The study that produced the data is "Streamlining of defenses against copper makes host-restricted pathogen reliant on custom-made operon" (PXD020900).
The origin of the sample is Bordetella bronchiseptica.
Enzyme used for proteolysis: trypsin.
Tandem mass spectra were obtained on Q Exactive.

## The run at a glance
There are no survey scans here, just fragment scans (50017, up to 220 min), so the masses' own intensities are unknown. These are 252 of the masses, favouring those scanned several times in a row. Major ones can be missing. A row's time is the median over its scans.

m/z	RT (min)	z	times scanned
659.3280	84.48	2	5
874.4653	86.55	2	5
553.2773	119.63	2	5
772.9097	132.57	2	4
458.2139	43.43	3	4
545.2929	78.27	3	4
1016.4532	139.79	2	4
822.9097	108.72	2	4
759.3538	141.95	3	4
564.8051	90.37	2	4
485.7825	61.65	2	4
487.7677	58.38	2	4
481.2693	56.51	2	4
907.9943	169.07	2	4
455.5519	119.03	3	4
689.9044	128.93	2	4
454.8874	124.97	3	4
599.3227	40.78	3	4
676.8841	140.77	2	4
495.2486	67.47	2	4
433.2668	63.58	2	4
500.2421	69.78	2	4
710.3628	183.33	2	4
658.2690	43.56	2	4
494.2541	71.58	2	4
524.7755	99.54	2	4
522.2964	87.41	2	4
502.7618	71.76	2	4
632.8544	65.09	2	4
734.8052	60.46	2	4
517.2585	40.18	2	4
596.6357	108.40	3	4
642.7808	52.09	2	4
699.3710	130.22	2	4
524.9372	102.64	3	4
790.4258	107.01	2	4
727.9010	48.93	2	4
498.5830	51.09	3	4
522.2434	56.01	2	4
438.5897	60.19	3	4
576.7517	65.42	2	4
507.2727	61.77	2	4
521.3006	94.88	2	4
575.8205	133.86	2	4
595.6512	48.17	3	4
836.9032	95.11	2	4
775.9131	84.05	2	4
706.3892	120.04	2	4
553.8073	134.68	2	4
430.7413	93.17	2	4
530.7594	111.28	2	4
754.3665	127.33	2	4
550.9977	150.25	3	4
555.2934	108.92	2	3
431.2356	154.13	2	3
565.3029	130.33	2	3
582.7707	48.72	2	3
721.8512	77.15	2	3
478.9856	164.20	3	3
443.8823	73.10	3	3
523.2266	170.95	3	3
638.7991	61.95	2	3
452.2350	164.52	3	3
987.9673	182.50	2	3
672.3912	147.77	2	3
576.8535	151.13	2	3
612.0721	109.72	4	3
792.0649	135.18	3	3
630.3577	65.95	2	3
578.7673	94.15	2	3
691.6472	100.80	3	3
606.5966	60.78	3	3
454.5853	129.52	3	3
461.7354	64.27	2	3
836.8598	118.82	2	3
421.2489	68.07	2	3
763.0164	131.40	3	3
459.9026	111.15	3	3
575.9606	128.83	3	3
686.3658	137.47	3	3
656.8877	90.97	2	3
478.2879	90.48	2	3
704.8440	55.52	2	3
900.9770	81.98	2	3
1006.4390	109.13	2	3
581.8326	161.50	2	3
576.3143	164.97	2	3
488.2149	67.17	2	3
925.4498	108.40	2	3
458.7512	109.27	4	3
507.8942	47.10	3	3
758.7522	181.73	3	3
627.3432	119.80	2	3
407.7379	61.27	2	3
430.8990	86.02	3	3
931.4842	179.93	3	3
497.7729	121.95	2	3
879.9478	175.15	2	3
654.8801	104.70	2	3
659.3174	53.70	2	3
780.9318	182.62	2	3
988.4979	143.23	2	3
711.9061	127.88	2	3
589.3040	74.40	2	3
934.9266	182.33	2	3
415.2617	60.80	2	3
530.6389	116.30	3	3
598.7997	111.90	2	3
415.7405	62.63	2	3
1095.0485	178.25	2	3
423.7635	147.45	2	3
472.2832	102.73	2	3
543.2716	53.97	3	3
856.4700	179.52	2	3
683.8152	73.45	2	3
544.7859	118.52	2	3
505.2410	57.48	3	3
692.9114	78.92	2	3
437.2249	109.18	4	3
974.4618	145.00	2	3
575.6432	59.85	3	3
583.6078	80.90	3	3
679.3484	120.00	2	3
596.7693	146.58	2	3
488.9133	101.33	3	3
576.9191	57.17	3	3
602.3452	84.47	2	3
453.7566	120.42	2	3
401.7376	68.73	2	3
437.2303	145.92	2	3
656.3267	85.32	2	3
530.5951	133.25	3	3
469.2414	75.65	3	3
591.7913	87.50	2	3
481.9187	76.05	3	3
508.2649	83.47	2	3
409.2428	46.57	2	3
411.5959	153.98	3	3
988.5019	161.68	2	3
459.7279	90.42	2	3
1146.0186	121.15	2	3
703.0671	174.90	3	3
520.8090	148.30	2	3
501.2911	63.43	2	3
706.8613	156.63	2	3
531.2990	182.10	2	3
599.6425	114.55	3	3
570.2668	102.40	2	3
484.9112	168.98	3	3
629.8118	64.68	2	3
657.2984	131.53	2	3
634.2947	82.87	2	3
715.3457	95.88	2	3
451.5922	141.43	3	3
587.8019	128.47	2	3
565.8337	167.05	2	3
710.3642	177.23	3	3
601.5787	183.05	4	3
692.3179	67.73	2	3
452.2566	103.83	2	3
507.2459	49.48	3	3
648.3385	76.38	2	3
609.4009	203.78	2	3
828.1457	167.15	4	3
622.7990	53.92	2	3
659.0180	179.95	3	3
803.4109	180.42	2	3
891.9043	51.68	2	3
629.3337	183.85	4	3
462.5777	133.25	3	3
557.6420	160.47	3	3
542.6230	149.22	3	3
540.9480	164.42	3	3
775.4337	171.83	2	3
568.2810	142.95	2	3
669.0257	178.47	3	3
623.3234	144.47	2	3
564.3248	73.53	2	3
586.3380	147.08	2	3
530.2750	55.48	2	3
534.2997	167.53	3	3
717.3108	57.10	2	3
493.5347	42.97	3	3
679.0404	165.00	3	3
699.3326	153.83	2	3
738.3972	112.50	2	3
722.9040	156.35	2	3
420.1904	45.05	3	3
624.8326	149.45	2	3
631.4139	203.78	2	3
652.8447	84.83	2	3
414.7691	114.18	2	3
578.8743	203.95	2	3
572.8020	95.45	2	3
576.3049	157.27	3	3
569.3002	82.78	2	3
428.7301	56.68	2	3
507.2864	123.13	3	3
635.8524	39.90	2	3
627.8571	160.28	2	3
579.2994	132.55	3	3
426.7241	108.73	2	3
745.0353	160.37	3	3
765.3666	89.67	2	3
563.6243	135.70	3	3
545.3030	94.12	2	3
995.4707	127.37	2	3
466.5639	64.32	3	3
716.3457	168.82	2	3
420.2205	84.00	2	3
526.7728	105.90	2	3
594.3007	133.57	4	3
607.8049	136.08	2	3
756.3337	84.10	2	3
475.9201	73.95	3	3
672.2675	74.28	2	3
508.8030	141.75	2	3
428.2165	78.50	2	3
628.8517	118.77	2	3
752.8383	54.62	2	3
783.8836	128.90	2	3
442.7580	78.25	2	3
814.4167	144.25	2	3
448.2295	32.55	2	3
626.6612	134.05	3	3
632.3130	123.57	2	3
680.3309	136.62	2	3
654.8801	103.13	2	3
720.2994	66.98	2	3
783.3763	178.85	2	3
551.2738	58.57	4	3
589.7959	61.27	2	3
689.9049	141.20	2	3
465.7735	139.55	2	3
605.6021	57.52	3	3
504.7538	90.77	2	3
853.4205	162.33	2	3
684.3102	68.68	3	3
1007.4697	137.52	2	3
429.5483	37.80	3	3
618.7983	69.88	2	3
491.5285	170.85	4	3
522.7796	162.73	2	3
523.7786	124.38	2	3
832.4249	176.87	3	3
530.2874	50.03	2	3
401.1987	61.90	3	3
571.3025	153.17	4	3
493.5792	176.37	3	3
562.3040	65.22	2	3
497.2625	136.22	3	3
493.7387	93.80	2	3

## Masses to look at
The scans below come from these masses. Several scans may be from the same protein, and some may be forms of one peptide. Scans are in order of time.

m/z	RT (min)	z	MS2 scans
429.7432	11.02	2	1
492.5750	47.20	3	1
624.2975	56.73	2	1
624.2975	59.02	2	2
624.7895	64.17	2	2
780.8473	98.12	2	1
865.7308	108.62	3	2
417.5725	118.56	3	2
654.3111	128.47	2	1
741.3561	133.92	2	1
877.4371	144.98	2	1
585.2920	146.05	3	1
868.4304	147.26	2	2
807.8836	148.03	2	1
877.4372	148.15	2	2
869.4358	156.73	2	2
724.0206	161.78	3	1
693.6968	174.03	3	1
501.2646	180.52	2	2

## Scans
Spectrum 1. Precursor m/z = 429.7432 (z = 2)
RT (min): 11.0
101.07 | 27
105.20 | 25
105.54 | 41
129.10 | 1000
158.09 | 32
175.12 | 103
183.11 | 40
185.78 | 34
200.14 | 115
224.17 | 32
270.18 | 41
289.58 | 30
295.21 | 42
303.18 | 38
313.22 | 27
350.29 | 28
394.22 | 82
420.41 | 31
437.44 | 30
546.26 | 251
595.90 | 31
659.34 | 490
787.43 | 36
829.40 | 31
Top candidate: AKLDQQR
Certainty: almost certain
Also possible: none in contention
Explained peaks: imm Q = 101.07, y1-NH3 = 158.09, y1 = 175.12, b2-NH3 = 183.11, b2 = 200.14, b3-H2O = 295.21, y2 = 303.18, b3 = 313.22, y6^2+ = 394.22, y4 = 546.26, y5 = 659.34, y6 = 787.43

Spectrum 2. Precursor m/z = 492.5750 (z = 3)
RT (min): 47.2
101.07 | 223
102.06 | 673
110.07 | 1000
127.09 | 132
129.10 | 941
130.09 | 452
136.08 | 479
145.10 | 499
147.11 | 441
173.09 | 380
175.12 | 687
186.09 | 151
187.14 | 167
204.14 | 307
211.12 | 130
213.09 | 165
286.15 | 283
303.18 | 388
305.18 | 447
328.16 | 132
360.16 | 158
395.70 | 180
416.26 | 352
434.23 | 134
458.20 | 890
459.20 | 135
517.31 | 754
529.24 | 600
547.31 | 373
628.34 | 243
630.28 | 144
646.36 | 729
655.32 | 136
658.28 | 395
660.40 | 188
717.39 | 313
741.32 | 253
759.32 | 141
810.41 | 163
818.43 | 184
Top candidate: ARDN(deam)AETAETIQR
Certainty: almost certain
Also possible: none in contention
Explained peaks: imm Q = 101.07, imm E = 102.06, int(TA-CO) = 145.10, int(TA) = 173.09, y1 = 175.12, b2-NH3 = 211.12, y2-NH3 = 286.15, y2 = 303.18, y3 = 416.26, b4 = 458.20, y4 = 517.31, b5 = 529.24, y5-H2O = 628.34, a6 = 630.28, y5 = 646.36, b6 = 658.28, y6 = 717.39, b7-H2O = 741.32, b7 = 759.32, y7 = 818.43

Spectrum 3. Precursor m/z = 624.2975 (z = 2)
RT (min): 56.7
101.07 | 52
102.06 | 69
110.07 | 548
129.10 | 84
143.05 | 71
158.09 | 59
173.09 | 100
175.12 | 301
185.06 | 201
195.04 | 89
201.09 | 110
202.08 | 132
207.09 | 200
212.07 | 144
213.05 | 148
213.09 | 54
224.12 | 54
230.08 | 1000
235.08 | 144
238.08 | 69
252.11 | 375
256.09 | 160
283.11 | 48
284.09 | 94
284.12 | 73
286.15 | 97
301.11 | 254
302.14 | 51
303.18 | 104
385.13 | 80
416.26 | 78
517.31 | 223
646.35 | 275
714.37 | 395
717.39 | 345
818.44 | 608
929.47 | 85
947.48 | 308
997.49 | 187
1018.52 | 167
Against scan 2, the neutral mass is about 228.12 Da lighter. The peaks in common include that scan's y1, y2, y3, y4, y5, y6 and y7. Shifted by that mass: scan 2's b4 to 230.08 (b2 here), b5 to 301.11 (b3 here).
Top candidate: DNAETAETIQR
Certainty: almost certain
Also possible: none in contention
Explained peaks: imm Q = 101.07, imm E = 102.06, y1-NH3 = 158.09, int(TA) = 173.09, y1 = 175.12, int(AE) = 201.09, a2 = 202.08, b2-H2O = 212.07, b2-NH3 = 213.05, b2 = 230.08, b3-H2O = 283.11, b3-NH3 = 284.09, y2-NH3 = 286.15, b3 = 301.11, y2 = 303.18, y3 = 416.26, y4 = 517.31, y5 = 646.35, y6 = 717.39, y7 = 818.44, y8-H2O = 929.47, y8 = 947.48, y9 = 1018.52

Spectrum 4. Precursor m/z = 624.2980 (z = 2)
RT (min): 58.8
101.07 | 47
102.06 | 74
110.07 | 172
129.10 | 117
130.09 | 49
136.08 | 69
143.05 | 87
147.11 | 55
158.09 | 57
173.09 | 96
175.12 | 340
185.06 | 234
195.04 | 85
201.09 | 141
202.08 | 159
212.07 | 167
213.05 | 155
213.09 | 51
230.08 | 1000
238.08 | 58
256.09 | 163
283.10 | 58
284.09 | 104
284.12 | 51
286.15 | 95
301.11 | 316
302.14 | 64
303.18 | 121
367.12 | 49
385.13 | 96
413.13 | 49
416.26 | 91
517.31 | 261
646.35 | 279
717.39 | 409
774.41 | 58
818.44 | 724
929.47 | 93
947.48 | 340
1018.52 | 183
Same precursor as scan 3, but 2 min later. Shared peaks include scan 3's y2, y3, y4, y5, y6, y7, y8 and y9.
Top candidate: DNAETAETIQR
Certainty: almost certain
Also possible: none in contention
Explained peaks: imm Q = 101.07, imm E = 102.06, y1-NH3 = 158.09, int(TA) = 173.09, y1 = 175.12, int(AE) = 201.09, a2 = 202.08, b2-H2O = 212.07, b2-NH3 = 213.05, b2 = 230.08, b3-H2O = 283.10, b3-NH3 = 284.09, int(AET-H2O) = 284.12, y2-NH3 = 286.15, b3 = 301.11, int(AET) = 302.14, y2 = 303.18, b4-NH3 = 413.13, y3 = 416.26, y4 = 517.31, y5 = 646.35, y6 = 717.39, y7 = 818.44, y8-H2O = 929.47, y8 = 947.48, y9 = 1018.52

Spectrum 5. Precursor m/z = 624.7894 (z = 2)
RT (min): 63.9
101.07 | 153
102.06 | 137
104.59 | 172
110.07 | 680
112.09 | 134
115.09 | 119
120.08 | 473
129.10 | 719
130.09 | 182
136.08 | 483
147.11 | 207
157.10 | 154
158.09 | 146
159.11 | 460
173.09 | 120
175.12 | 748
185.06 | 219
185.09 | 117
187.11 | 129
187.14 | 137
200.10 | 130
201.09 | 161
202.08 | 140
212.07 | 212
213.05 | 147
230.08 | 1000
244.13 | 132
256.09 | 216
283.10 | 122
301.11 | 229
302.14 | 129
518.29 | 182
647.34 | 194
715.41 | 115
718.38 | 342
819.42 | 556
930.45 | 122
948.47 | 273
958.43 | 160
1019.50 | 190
Compared with scan 4, this peptide measures about 0.98 Da heavier. Recurring here: scan 4's b2, b3 and y1. Moved by the same mass: scan 4's y4 to 518.29, y5 to 647.34, y6 to 718.38, y7 to 819.42, y8 to 948.47.
Top candidate: DNAETAETIQ(deam)R
Certainty: highly likely
Also possible: none in contention
Explained peaks: imm E = 102.06, imm R-NH3 = 112.09, y1-NH3 = 158.09, int(TA) = 173.09, y1 = 175.12, int(AE) = 201.09, a2 = 202.08, b2-H2O = 212.07, b2-NH3 = 213.05, b2 = 230.08, b3-H2O = 283.10, b3 = 301.11, int(AET) = 302.14, y4 = 518.29, y5 = 647.34, y6 = 718.38, y7 = 819.42, y8-H2O = 930.45, y8 = 948.47, y9 = 1019.50

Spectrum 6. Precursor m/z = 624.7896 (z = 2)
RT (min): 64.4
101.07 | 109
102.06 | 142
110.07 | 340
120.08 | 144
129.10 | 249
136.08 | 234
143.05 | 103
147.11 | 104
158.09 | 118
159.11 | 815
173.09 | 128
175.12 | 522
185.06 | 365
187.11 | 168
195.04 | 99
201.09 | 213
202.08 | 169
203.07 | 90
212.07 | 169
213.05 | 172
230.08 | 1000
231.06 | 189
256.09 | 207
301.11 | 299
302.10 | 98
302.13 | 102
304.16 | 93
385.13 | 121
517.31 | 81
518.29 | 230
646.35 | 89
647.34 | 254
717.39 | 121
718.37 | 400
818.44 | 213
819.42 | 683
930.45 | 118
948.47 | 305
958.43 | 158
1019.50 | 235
Same precursor as scan 5. Shared peaks include scan 5's b3, y1, y4, y5, y6, y7, y8 and y9.
Top candidate: DNAETAETIQ(deam)R
Certainty: almost certain
Also possible: none in contention
Explained peaks: imm E = 102.06, y1-NH3 = 158.09, int(TA) = 173.09, y1 = 175.12, int(AE) = 201.09, a2 = 202.08, b2-H2O = 212.07, b2-NH3 = 213.05, b2 = 230.08, b3 = 301.11, int(AET) = 302.13, y2 = 304.16, y4 = 518.29, y5 = 647.34, y6 = 718.37, y7 = 819.42, y8-H2O = 930.45, y8 = 948.47, y9 = 1019.50

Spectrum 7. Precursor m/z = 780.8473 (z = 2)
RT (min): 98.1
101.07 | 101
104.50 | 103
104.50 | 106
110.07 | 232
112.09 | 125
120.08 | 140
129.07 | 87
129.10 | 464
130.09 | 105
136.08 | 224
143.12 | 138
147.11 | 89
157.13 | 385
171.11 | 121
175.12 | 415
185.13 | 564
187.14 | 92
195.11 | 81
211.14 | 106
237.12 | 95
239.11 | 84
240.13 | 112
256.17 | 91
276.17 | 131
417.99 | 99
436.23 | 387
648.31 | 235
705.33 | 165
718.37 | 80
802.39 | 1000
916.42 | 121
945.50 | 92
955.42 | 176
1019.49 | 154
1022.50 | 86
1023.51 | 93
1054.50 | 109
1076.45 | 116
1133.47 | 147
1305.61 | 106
Top candidate: LAAGN(deam)GC(cam)NPGPDGGFR
Certainty: highly likely
Also possible: none in contention
Explained peaks: int(AG-CO) = 101.07, imm R-NH3 = 112.09, imm F = 120.08, int(AG) = 129.07, a2 = 157.13, y1 = 175.12, b2 = 185.13, b3 = 256.17, y4 = 436.23, y6 = 648.31, y7 = 705.33, y8 = 802.39, y9 = 916.42, y10 = 1076.45, y11 = 1133.47

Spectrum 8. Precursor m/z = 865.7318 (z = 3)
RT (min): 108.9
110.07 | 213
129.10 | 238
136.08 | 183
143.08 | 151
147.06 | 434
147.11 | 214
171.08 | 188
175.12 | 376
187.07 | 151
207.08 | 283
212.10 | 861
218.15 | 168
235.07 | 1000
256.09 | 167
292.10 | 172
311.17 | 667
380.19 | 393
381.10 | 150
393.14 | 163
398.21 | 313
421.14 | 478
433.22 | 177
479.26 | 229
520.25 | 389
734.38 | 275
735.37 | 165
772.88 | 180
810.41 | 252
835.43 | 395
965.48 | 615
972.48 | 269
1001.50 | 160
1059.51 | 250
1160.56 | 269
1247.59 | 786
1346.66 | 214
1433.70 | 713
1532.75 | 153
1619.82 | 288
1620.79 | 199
Top candidate: not identified

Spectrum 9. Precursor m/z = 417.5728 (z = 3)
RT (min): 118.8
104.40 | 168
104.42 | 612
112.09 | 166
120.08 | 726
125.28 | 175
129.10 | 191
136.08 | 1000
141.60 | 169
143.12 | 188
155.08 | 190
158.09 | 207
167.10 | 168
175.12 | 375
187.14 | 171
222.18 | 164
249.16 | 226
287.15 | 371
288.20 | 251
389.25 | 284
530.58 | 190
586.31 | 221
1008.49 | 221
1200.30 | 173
Top candidate: FRPGQYLTLR
Certainty: highly likely
Also possible: none in contention
Explained peaks: imm R-NH3 = 112.09, imm F = 120.08, imm Y = 136.08, int(PG) = 155.08, y1-NH3 = 158.09, y1 = 175.12, b2-NH3 = 287.15, y2 = 288.20, y3 = 389.25, b5 = 586.31

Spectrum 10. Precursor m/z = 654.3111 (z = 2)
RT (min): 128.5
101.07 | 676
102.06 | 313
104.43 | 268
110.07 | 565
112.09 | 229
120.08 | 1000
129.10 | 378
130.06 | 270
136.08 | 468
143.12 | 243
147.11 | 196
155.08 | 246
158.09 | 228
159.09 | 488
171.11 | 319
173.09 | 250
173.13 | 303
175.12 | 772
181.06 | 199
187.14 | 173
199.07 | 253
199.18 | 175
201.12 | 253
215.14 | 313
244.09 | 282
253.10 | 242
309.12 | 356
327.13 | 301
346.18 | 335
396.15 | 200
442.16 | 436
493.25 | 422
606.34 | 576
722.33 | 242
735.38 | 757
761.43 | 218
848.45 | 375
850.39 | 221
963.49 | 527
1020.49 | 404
Top candidate: ESQDIELFNGR
Certainty: highly likely
Also possible: none in contention
Explained peaks: imm Q = 101.07, a1 = 102.06, imm R-NH3 = 112.09, imm F = 120.08, y1-NH3 = 158.09, y1 = 175.12, b2-H2O = 199.07, int(QD) = 244.09, b3-H2O = 327.13, y3 = 346.18, b4-H2O = 442.16, y4 = 493.25, y5 = 606.34, y6 = 735.38, y8 = 963.49

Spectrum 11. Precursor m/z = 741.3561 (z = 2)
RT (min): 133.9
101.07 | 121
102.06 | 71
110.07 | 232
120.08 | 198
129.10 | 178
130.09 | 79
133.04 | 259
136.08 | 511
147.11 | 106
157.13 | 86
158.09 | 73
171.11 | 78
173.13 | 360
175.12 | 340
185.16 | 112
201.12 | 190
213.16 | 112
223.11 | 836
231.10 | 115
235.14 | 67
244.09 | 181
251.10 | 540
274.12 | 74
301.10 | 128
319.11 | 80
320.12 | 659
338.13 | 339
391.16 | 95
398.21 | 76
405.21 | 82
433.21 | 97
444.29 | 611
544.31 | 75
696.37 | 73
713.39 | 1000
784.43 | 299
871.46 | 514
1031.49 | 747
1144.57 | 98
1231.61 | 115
Top candidate: SYSIC(cam)SAPGDGVLR
Certainty: almost certain
Also possible: none in contention
Explained peaks: imm C(cam) = 133.04, imm Y = 136.08, y1-NH3 = 158.09, int(SI-CO) = 173.13, y1 = 175.12, int(VL-CO) = 185.16, int(SI) = 201.12, int(VL) = 213.16, a2 = 223.11, b2 = 251.10, int(IC(cam)) = 274.12, int(C(cam)SA-H2O) = 301.10, int(C(cam)SA) = 319.11, b3-H2O = 320.12, b3 = 338.13, b4-H2O = 433.21, y4 = 444.29, y7-NH3 = 696.37, y7 = 713.39, y8 = 784.43, y9 = 871.46, y10 = 1031.49, y11 = 1144.57, y12 = 1231.61

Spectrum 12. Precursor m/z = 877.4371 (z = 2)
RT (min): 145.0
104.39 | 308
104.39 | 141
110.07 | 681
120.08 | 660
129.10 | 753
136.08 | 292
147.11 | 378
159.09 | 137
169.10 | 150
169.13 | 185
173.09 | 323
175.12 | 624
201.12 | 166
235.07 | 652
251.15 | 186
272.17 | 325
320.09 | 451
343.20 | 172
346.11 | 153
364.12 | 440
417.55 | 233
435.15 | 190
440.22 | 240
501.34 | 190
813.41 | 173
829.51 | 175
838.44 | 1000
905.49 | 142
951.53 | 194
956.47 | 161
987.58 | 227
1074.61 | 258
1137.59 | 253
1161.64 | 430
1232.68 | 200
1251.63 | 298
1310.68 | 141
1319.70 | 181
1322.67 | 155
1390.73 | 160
Top candidate: M(ox)SEASASSGTTNLGALLK
Certainty: almost certain
Also possible: none in contention
Explained peaks: y1-H2O = 129.10, y1 = 147.11, b2 = 235.07, b3-H2O = 346.11, b3 = 364.12, b4 = 435.15, y5 = 501.34, y8 = 829.51, y10 = 987.58, y11 = 1074.61, y12 = 1161.64, y13 = 1232.68, y14 = 1319.70
Probably co-isolated: GDM(ox)LANGELPPEAATPR, charge 2, m/z 877.93; its peaks: y1 = 175.12, y2 = 272.17, b3 = 320.09, y8 = 838.44, y9 = 951.53, y11 = 1137.59, y12 = 1251.63, y13 = 1322.67

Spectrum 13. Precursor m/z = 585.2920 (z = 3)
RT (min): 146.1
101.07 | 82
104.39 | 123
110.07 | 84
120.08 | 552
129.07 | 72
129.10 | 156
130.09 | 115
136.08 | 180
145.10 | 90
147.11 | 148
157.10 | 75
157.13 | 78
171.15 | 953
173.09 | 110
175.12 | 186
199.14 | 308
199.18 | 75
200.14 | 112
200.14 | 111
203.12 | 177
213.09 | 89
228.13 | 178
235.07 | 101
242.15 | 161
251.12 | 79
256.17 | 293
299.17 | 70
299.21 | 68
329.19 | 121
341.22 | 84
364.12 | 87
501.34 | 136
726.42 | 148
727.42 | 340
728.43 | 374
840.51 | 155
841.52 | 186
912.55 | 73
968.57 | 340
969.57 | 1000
The same neutral mass as scan 12, at another charge. Shared peaks include scan 12's b2, b3, y1 and y5.
Top candidate: M(ox)SEASASSGTTNLGALLK
Certainty: about even
Also possible: none in contention
Explained peaks: y1-H2O = 129.10, y1-NH3 = 130.09, y1 = 147.11, b2 = 235.07, int(LGA) = 242.15, y6-NH3^2+ = 299.21, b3 = 364.12, y5 = 501.34, y9-H2O = 912.55, y10-H2O = 969.57

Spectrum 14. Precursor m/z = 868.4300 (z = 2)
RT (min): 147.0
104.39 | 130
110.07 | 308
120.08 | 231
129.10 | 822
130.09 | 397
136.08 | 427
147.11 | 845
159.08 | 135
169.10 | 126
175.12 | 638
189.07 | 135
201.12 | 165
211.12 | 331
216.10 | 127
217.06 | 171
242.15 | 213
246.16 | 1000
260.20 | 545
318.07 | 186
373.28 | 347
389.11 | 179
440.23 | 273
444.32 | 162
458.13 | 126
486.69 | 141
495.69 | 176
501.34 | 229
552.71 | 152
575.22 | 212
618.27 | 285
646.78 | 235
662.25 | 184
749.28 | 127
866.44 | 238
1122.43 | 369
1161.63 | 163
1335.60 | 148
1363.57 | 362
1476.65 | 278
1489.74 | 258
Top candidate: M(ox)S(-h2o)EASASSGTTNLGALLK
Certainty: less likely
Also possible: M(ox)SE(-h2o)ASASSGTTNLGALLK, less likely; M(ox)SEASASSGT(-h2o)TNLGALLK, less likely; M(ox)SEASASSGTT(-h2o)NLGALLK, less likely
Localization is not certain.
Explained peaks, assuming the first: y1-H2O = 129.10, y1-NH3 = 130.09, y1 = 147.11, a2 = 189.07, b2 = 217.06, int(LGA) = 242.15, y2 = 260.20, y3 = 373.28, y4 = 444.32, y5 = 501.34, b6 = 575.22, b7 = 662.25, b8 = 749.28, b12 = 1122.43, b15 = 1363.57

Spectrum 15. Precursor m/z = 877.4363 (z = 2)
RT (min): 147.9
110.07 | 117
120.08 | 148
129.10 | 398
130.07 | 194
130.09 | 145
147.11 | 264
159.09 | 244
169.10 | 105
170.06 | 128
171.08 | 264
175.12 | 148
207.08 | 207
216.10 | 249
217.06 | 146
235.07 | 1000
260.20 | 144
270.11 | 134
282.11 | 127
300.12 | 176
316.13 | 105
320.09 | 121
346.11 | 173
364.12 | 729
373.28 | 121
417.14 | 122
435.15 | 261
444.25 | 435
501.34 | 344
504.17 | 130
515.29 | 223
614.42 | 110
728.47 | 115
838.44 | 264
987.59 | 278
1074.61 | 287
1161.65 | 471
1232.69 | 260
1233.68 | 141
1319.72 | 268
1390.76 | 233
The same precursor as scan 12, but 3 min later. Shared peaks include scan 12's b4, y1, y5, y10, y11, y12, y13 and y14.
Top candidate: M(ox)SEASASSGTTNLGALLK
Certainty: almost certain
Also possible: none in contention
Explained peaks: y1-H2O = 129.10, y1-NH3 = 130.09, y1 = 147.11, b2-CH4SO = 171.08, a2 = 207.08, b2-H2O = 217.06, b2 = 235.07, y2 = 260.20, b3-CH4SO = 300.12, b3-H2O = 346.11, b3 = 364.12, y3 = 373.28, b4-H2O = 417.14, b4 = 435.15, y5 = 501.34, b5-H2O = 504.17, y6 = 614.42, y7 = 728.47, y10 = 987.59, y11 = 1074.61, y12 = 1161.65, y13 = 1232.69, y14 = 1319.72, y15 = 1390.76

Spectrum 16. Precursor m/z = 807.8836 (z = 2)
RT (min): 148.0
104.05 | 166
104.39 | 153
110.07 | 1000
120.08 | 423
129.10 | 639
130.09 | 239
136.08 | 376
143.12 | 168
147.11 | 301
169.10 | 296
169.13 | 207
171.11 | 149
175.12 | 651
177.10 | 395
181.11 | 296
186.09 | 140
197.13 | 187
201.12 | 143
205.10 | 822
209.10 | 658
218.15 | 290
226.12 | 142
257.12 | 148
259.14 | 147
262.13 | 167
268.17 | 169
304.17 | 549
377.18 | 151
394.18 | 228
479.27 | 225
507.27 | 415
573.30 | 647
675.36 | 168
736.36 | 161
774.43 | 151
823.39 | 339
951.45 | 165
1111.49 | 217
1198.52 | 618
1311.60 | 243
Top candidate: GFVLSC(cam)QSYPVSDR
Certainty: almost certain
Also possible: none in contention
Explained peaks: imm F = 120.08, imm Y = 136.08, int(PV-CO) = 169.13, y1 = 175.12, a2 = 177.10, int(PV) = 197.13, int(LS) = 201.12, b2 = 205.10, b3 = 304.17, y3 = 377.18, y5 = 573.30, y6 = 736.36, y7 = 823.39, y8 = 951.45, y9 = 1111.49, y10 = 1198.52, y11 = 1311.60

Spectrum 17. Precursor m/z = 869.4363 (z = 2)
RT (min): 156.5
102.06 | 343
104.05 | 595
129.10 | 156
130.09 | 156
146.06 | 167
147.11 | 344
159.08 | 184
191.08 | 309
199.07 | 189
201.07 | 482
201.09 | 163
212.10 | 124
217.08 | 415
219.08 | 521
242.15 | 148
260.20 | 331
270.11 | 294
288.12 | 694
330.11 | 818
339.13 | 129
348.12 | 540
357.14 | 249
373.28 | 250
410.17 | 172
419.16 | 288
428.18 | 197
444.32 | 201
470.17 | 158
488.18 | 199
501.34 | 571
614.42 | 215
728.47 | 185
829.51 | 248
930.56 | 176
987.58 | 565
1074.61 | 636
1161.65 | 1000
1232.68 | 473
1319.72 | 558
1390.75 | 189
Against scan 15, this peptide measures about 16.00 Da lighter. The peaks in common include scan 15's y6, y7, y10, y11, y12, y13, y14 and y15. Shifted by that mass: scan 15's b2 to 219.08, b3 to 348.12, b4 to 419.16.
Top candidate: MSEASASSGTTNLGALLK
Certainty: almost certain
Also possible: none in contention
Explained peaks: imm E = 102.06, imm M = 104.05, y1-H2O = 129.10, y1-NH3 = 130.09, y1 = 147.11, int(AS) = 159.08, a2 = 191.08, int(SE-H2O) = 199.07, b2-H2O = 201.07, int(EA) = 201.09, int(SE) = 217.08, b2 = 219.08, int(LGA) = 242.15, y2 = 260.20, int(SEA-H2O) = 270.11, int(SEA) = 288.12, b3-H2O = 330.11, b3 = 348.12, y3 = 373.28, b4 = 419.16, y4 = 444.32, b5-H2O = 488.18, y5 = 501.34, y6 = 614.42, y7 = 728.47, y8 = 829.51, y9 = 930.56, y10 = 987.58, y11 = 1074.61, y12 = 1161.65, y13 = 1232.68, y14 = 1319.72, y15 = 1390.75

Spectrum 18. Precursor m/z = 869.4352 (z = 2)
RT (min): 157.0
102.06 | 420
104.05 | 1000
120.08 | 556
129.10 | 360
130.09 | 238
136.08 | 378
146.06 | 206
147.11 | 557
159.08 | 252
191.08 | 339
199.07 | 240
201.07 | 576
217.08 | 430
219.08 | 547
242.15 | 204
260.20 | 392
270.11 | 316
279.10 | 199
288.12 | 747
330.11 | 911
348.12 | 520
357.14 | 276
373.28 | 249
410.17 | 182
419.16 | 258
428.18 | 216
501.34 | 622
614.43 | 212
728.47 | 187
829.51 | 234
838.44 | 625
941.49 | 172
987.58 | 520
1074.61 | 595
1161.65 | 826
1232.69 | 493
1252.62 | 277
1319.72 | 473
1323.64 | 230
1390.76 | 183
The same precursor as scan 17. The peaks in common include that scan's y6, y8, y10, y11, y12, y13, y14 and y15.
Top candidate: MSEASASSGTTNLGALLK
Certainty: almost certain
Also possible: none in contention
Explained peaks: imm E = 102.06, imm M = 104.05, y1-H2O = 129.10, y1-NH3 = 130.09, y1 = 147.11, int(AS) = 159.08, a2 = 191.08, int(SE-H2O) = 199.07, b2-H2O = 201.07, int(SE) = 217.08, b2 = 219.08, int(LGA) = 242.15, y2 = 260.20, int(SEA-H2O) = 270.11, int(SEA) = 288.12, b3-H2O = 330.11, b3 = 348.12, y3 = 373.28, b4 = 419.16, y5 = 501.34, y6 = 614.43, y8 = 829.51, y10 = 987.58, y11 = 1074.61, y12 = 1161.65, y13 = 1232.69, y14 = 1319.72, y15 = 1390.76

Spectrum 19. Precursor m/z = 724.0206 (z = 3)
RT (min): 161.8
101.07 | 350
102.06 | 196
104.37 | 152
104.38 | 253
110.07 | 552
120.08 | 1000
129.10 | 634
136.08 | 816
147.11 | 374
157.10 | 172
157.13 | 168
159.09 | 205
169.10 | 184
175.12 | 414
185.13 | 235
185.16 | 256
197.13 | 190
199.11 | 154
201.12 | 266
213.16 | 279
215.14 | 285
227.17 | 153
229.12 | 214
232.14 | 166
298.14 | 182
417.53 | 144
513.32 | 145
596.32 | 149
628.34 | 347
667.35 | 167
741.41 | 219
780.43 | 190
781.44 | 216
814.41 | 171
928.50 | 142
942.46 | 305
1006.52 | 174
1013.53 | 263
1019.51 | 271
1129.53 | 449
Top candidate: TGDRAELAQVPEDADIWQR
Certainty: about even
Also possible: none in contention
Explained peaks: imm Q = 101.07, imm E = 102.06, imm W = 159.09, y1 = 175.12, b8 = 814.41, b9 = 942.46, y9 = 1129.53

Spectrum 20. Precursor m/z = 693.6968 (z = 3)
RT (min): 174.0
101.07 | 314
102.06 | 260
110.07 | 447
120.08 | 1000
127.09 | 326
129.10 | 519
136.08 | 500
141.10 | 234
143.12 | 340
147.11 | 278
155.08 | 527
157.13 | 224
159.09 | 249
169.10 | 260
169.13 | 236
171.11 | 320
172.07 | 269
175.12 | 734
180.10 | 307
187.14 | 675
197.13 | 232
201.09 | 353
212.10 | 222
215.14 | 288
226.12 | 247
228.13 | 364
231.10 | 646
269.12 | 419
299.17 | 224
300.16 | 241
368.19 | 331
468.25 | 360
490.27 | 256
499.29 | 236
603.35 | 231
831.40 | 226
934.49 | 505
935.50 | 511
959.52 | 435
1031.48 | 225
Top candidate: RHVVSLQDIAEGDAGWLGR
Certainty: about even
Also possible: none in contention
Explained peaks: imm Q = 101.07, imm E = 102.06, imm H = 110.07, imm W = 159.09, y1 = 175.12, b8^2+ = 468.25, y8 = 831.40, b8 = 935.50, y10 = 1031.48

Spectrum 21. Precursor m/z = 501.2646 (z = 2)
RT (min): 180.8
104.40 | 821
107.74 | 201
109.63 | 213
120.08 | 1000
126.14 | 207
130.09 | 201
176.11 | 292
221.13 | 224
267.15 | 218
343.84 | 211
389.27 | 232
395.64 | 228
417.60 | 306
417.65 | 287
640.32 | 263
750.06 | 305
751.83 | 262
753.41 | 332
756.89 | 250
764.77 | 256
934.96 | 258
Top candidate: FTLFFGNR
Certainty: highly likely
Also possible: none in contention
Explained peaks: imm F = 120.08, a2 = 221.13, y5 = 640.32, y6 = 753.41

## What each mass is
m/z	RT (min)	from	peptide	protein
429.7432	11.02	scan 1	AKLDQQR	rpsA
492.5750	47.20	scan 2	ARDN(deam)AETAETIQR	rpsA
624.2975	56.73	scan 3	DNAETAETIQR	rpsA
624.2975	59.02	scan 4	DNAETAETIQR	rpsA
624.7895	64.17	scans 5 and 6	DNAETAETIQ(deam)R	rpsA
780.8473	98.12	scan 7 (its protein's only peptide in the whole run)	LAAGN(deam)GC(cam)NPGPDGGFR	Scavenger mRNA decapping enzyme (A0ABR4RK26) (rests on one peptide)
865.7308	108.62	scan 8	unknown	-
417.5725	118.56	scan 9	FRPGQYLTLR	paaK
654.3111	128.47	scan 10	ESQDIELFNGR	paaK
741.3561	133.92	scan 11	SYSIC(cam)SAPGDGVLR	paaK
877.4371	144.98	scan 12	M(ox)SEASASSGTTNLGALLK	rpsA
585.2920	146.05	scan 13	M(ox)SEASASSGTTNLGALLK (uncertain)	rpsA, if the peptide is right
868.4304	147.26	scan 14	M(ox)S(-h2o)EASASSGTTNLGALLK (only a guess)	rpsA, if the peptide is right
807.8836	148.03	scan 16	GFVLSC(cam)QSYPVSDR	paaK
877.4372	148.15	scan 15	M(ox)SEASASSGTTNLGALLK	rpsA
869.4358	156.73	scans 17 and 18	MSEASASSGTTNLGALLK	rpsA
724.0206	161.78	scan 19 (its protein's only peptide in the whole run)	TGDRAELAQVPEDADIWQR (uncertain)	Helicase C-terminal domain protein (A0ABR4RFK3), if the peptide is right (rests on one peptide)
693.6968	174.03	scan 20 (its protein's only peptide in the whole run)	RHVVSLQDIAEGDAGWLGR (uncertain)	Scavenger mRNA decapping enzyme (A0ABR4RK26), if the peptide is right (rests on one peptide)
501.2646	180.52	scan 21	FTLFFGNR	paaK

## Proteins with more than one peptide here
- Scans 1, 2, 3, 4, 5, 6, 12, 15, 17 and 18: 4 peptides of 30S ribosomal protein S1 (rpsA, A0ABR4RBB5). These scans cover residues 531-568 of its 571 residues. Scans 13 and 14 may belong here too.
- Scans 9, 10, 11, 16 and 21: 5 peptides of Phenylacetate-CoA oxygenase/reductase, PaaK subunit (paaK, A0ABR4R9K5). These scans cover residues 38-47, 58-71, 145-152, 183-193 and 340-353 of its 362 residues.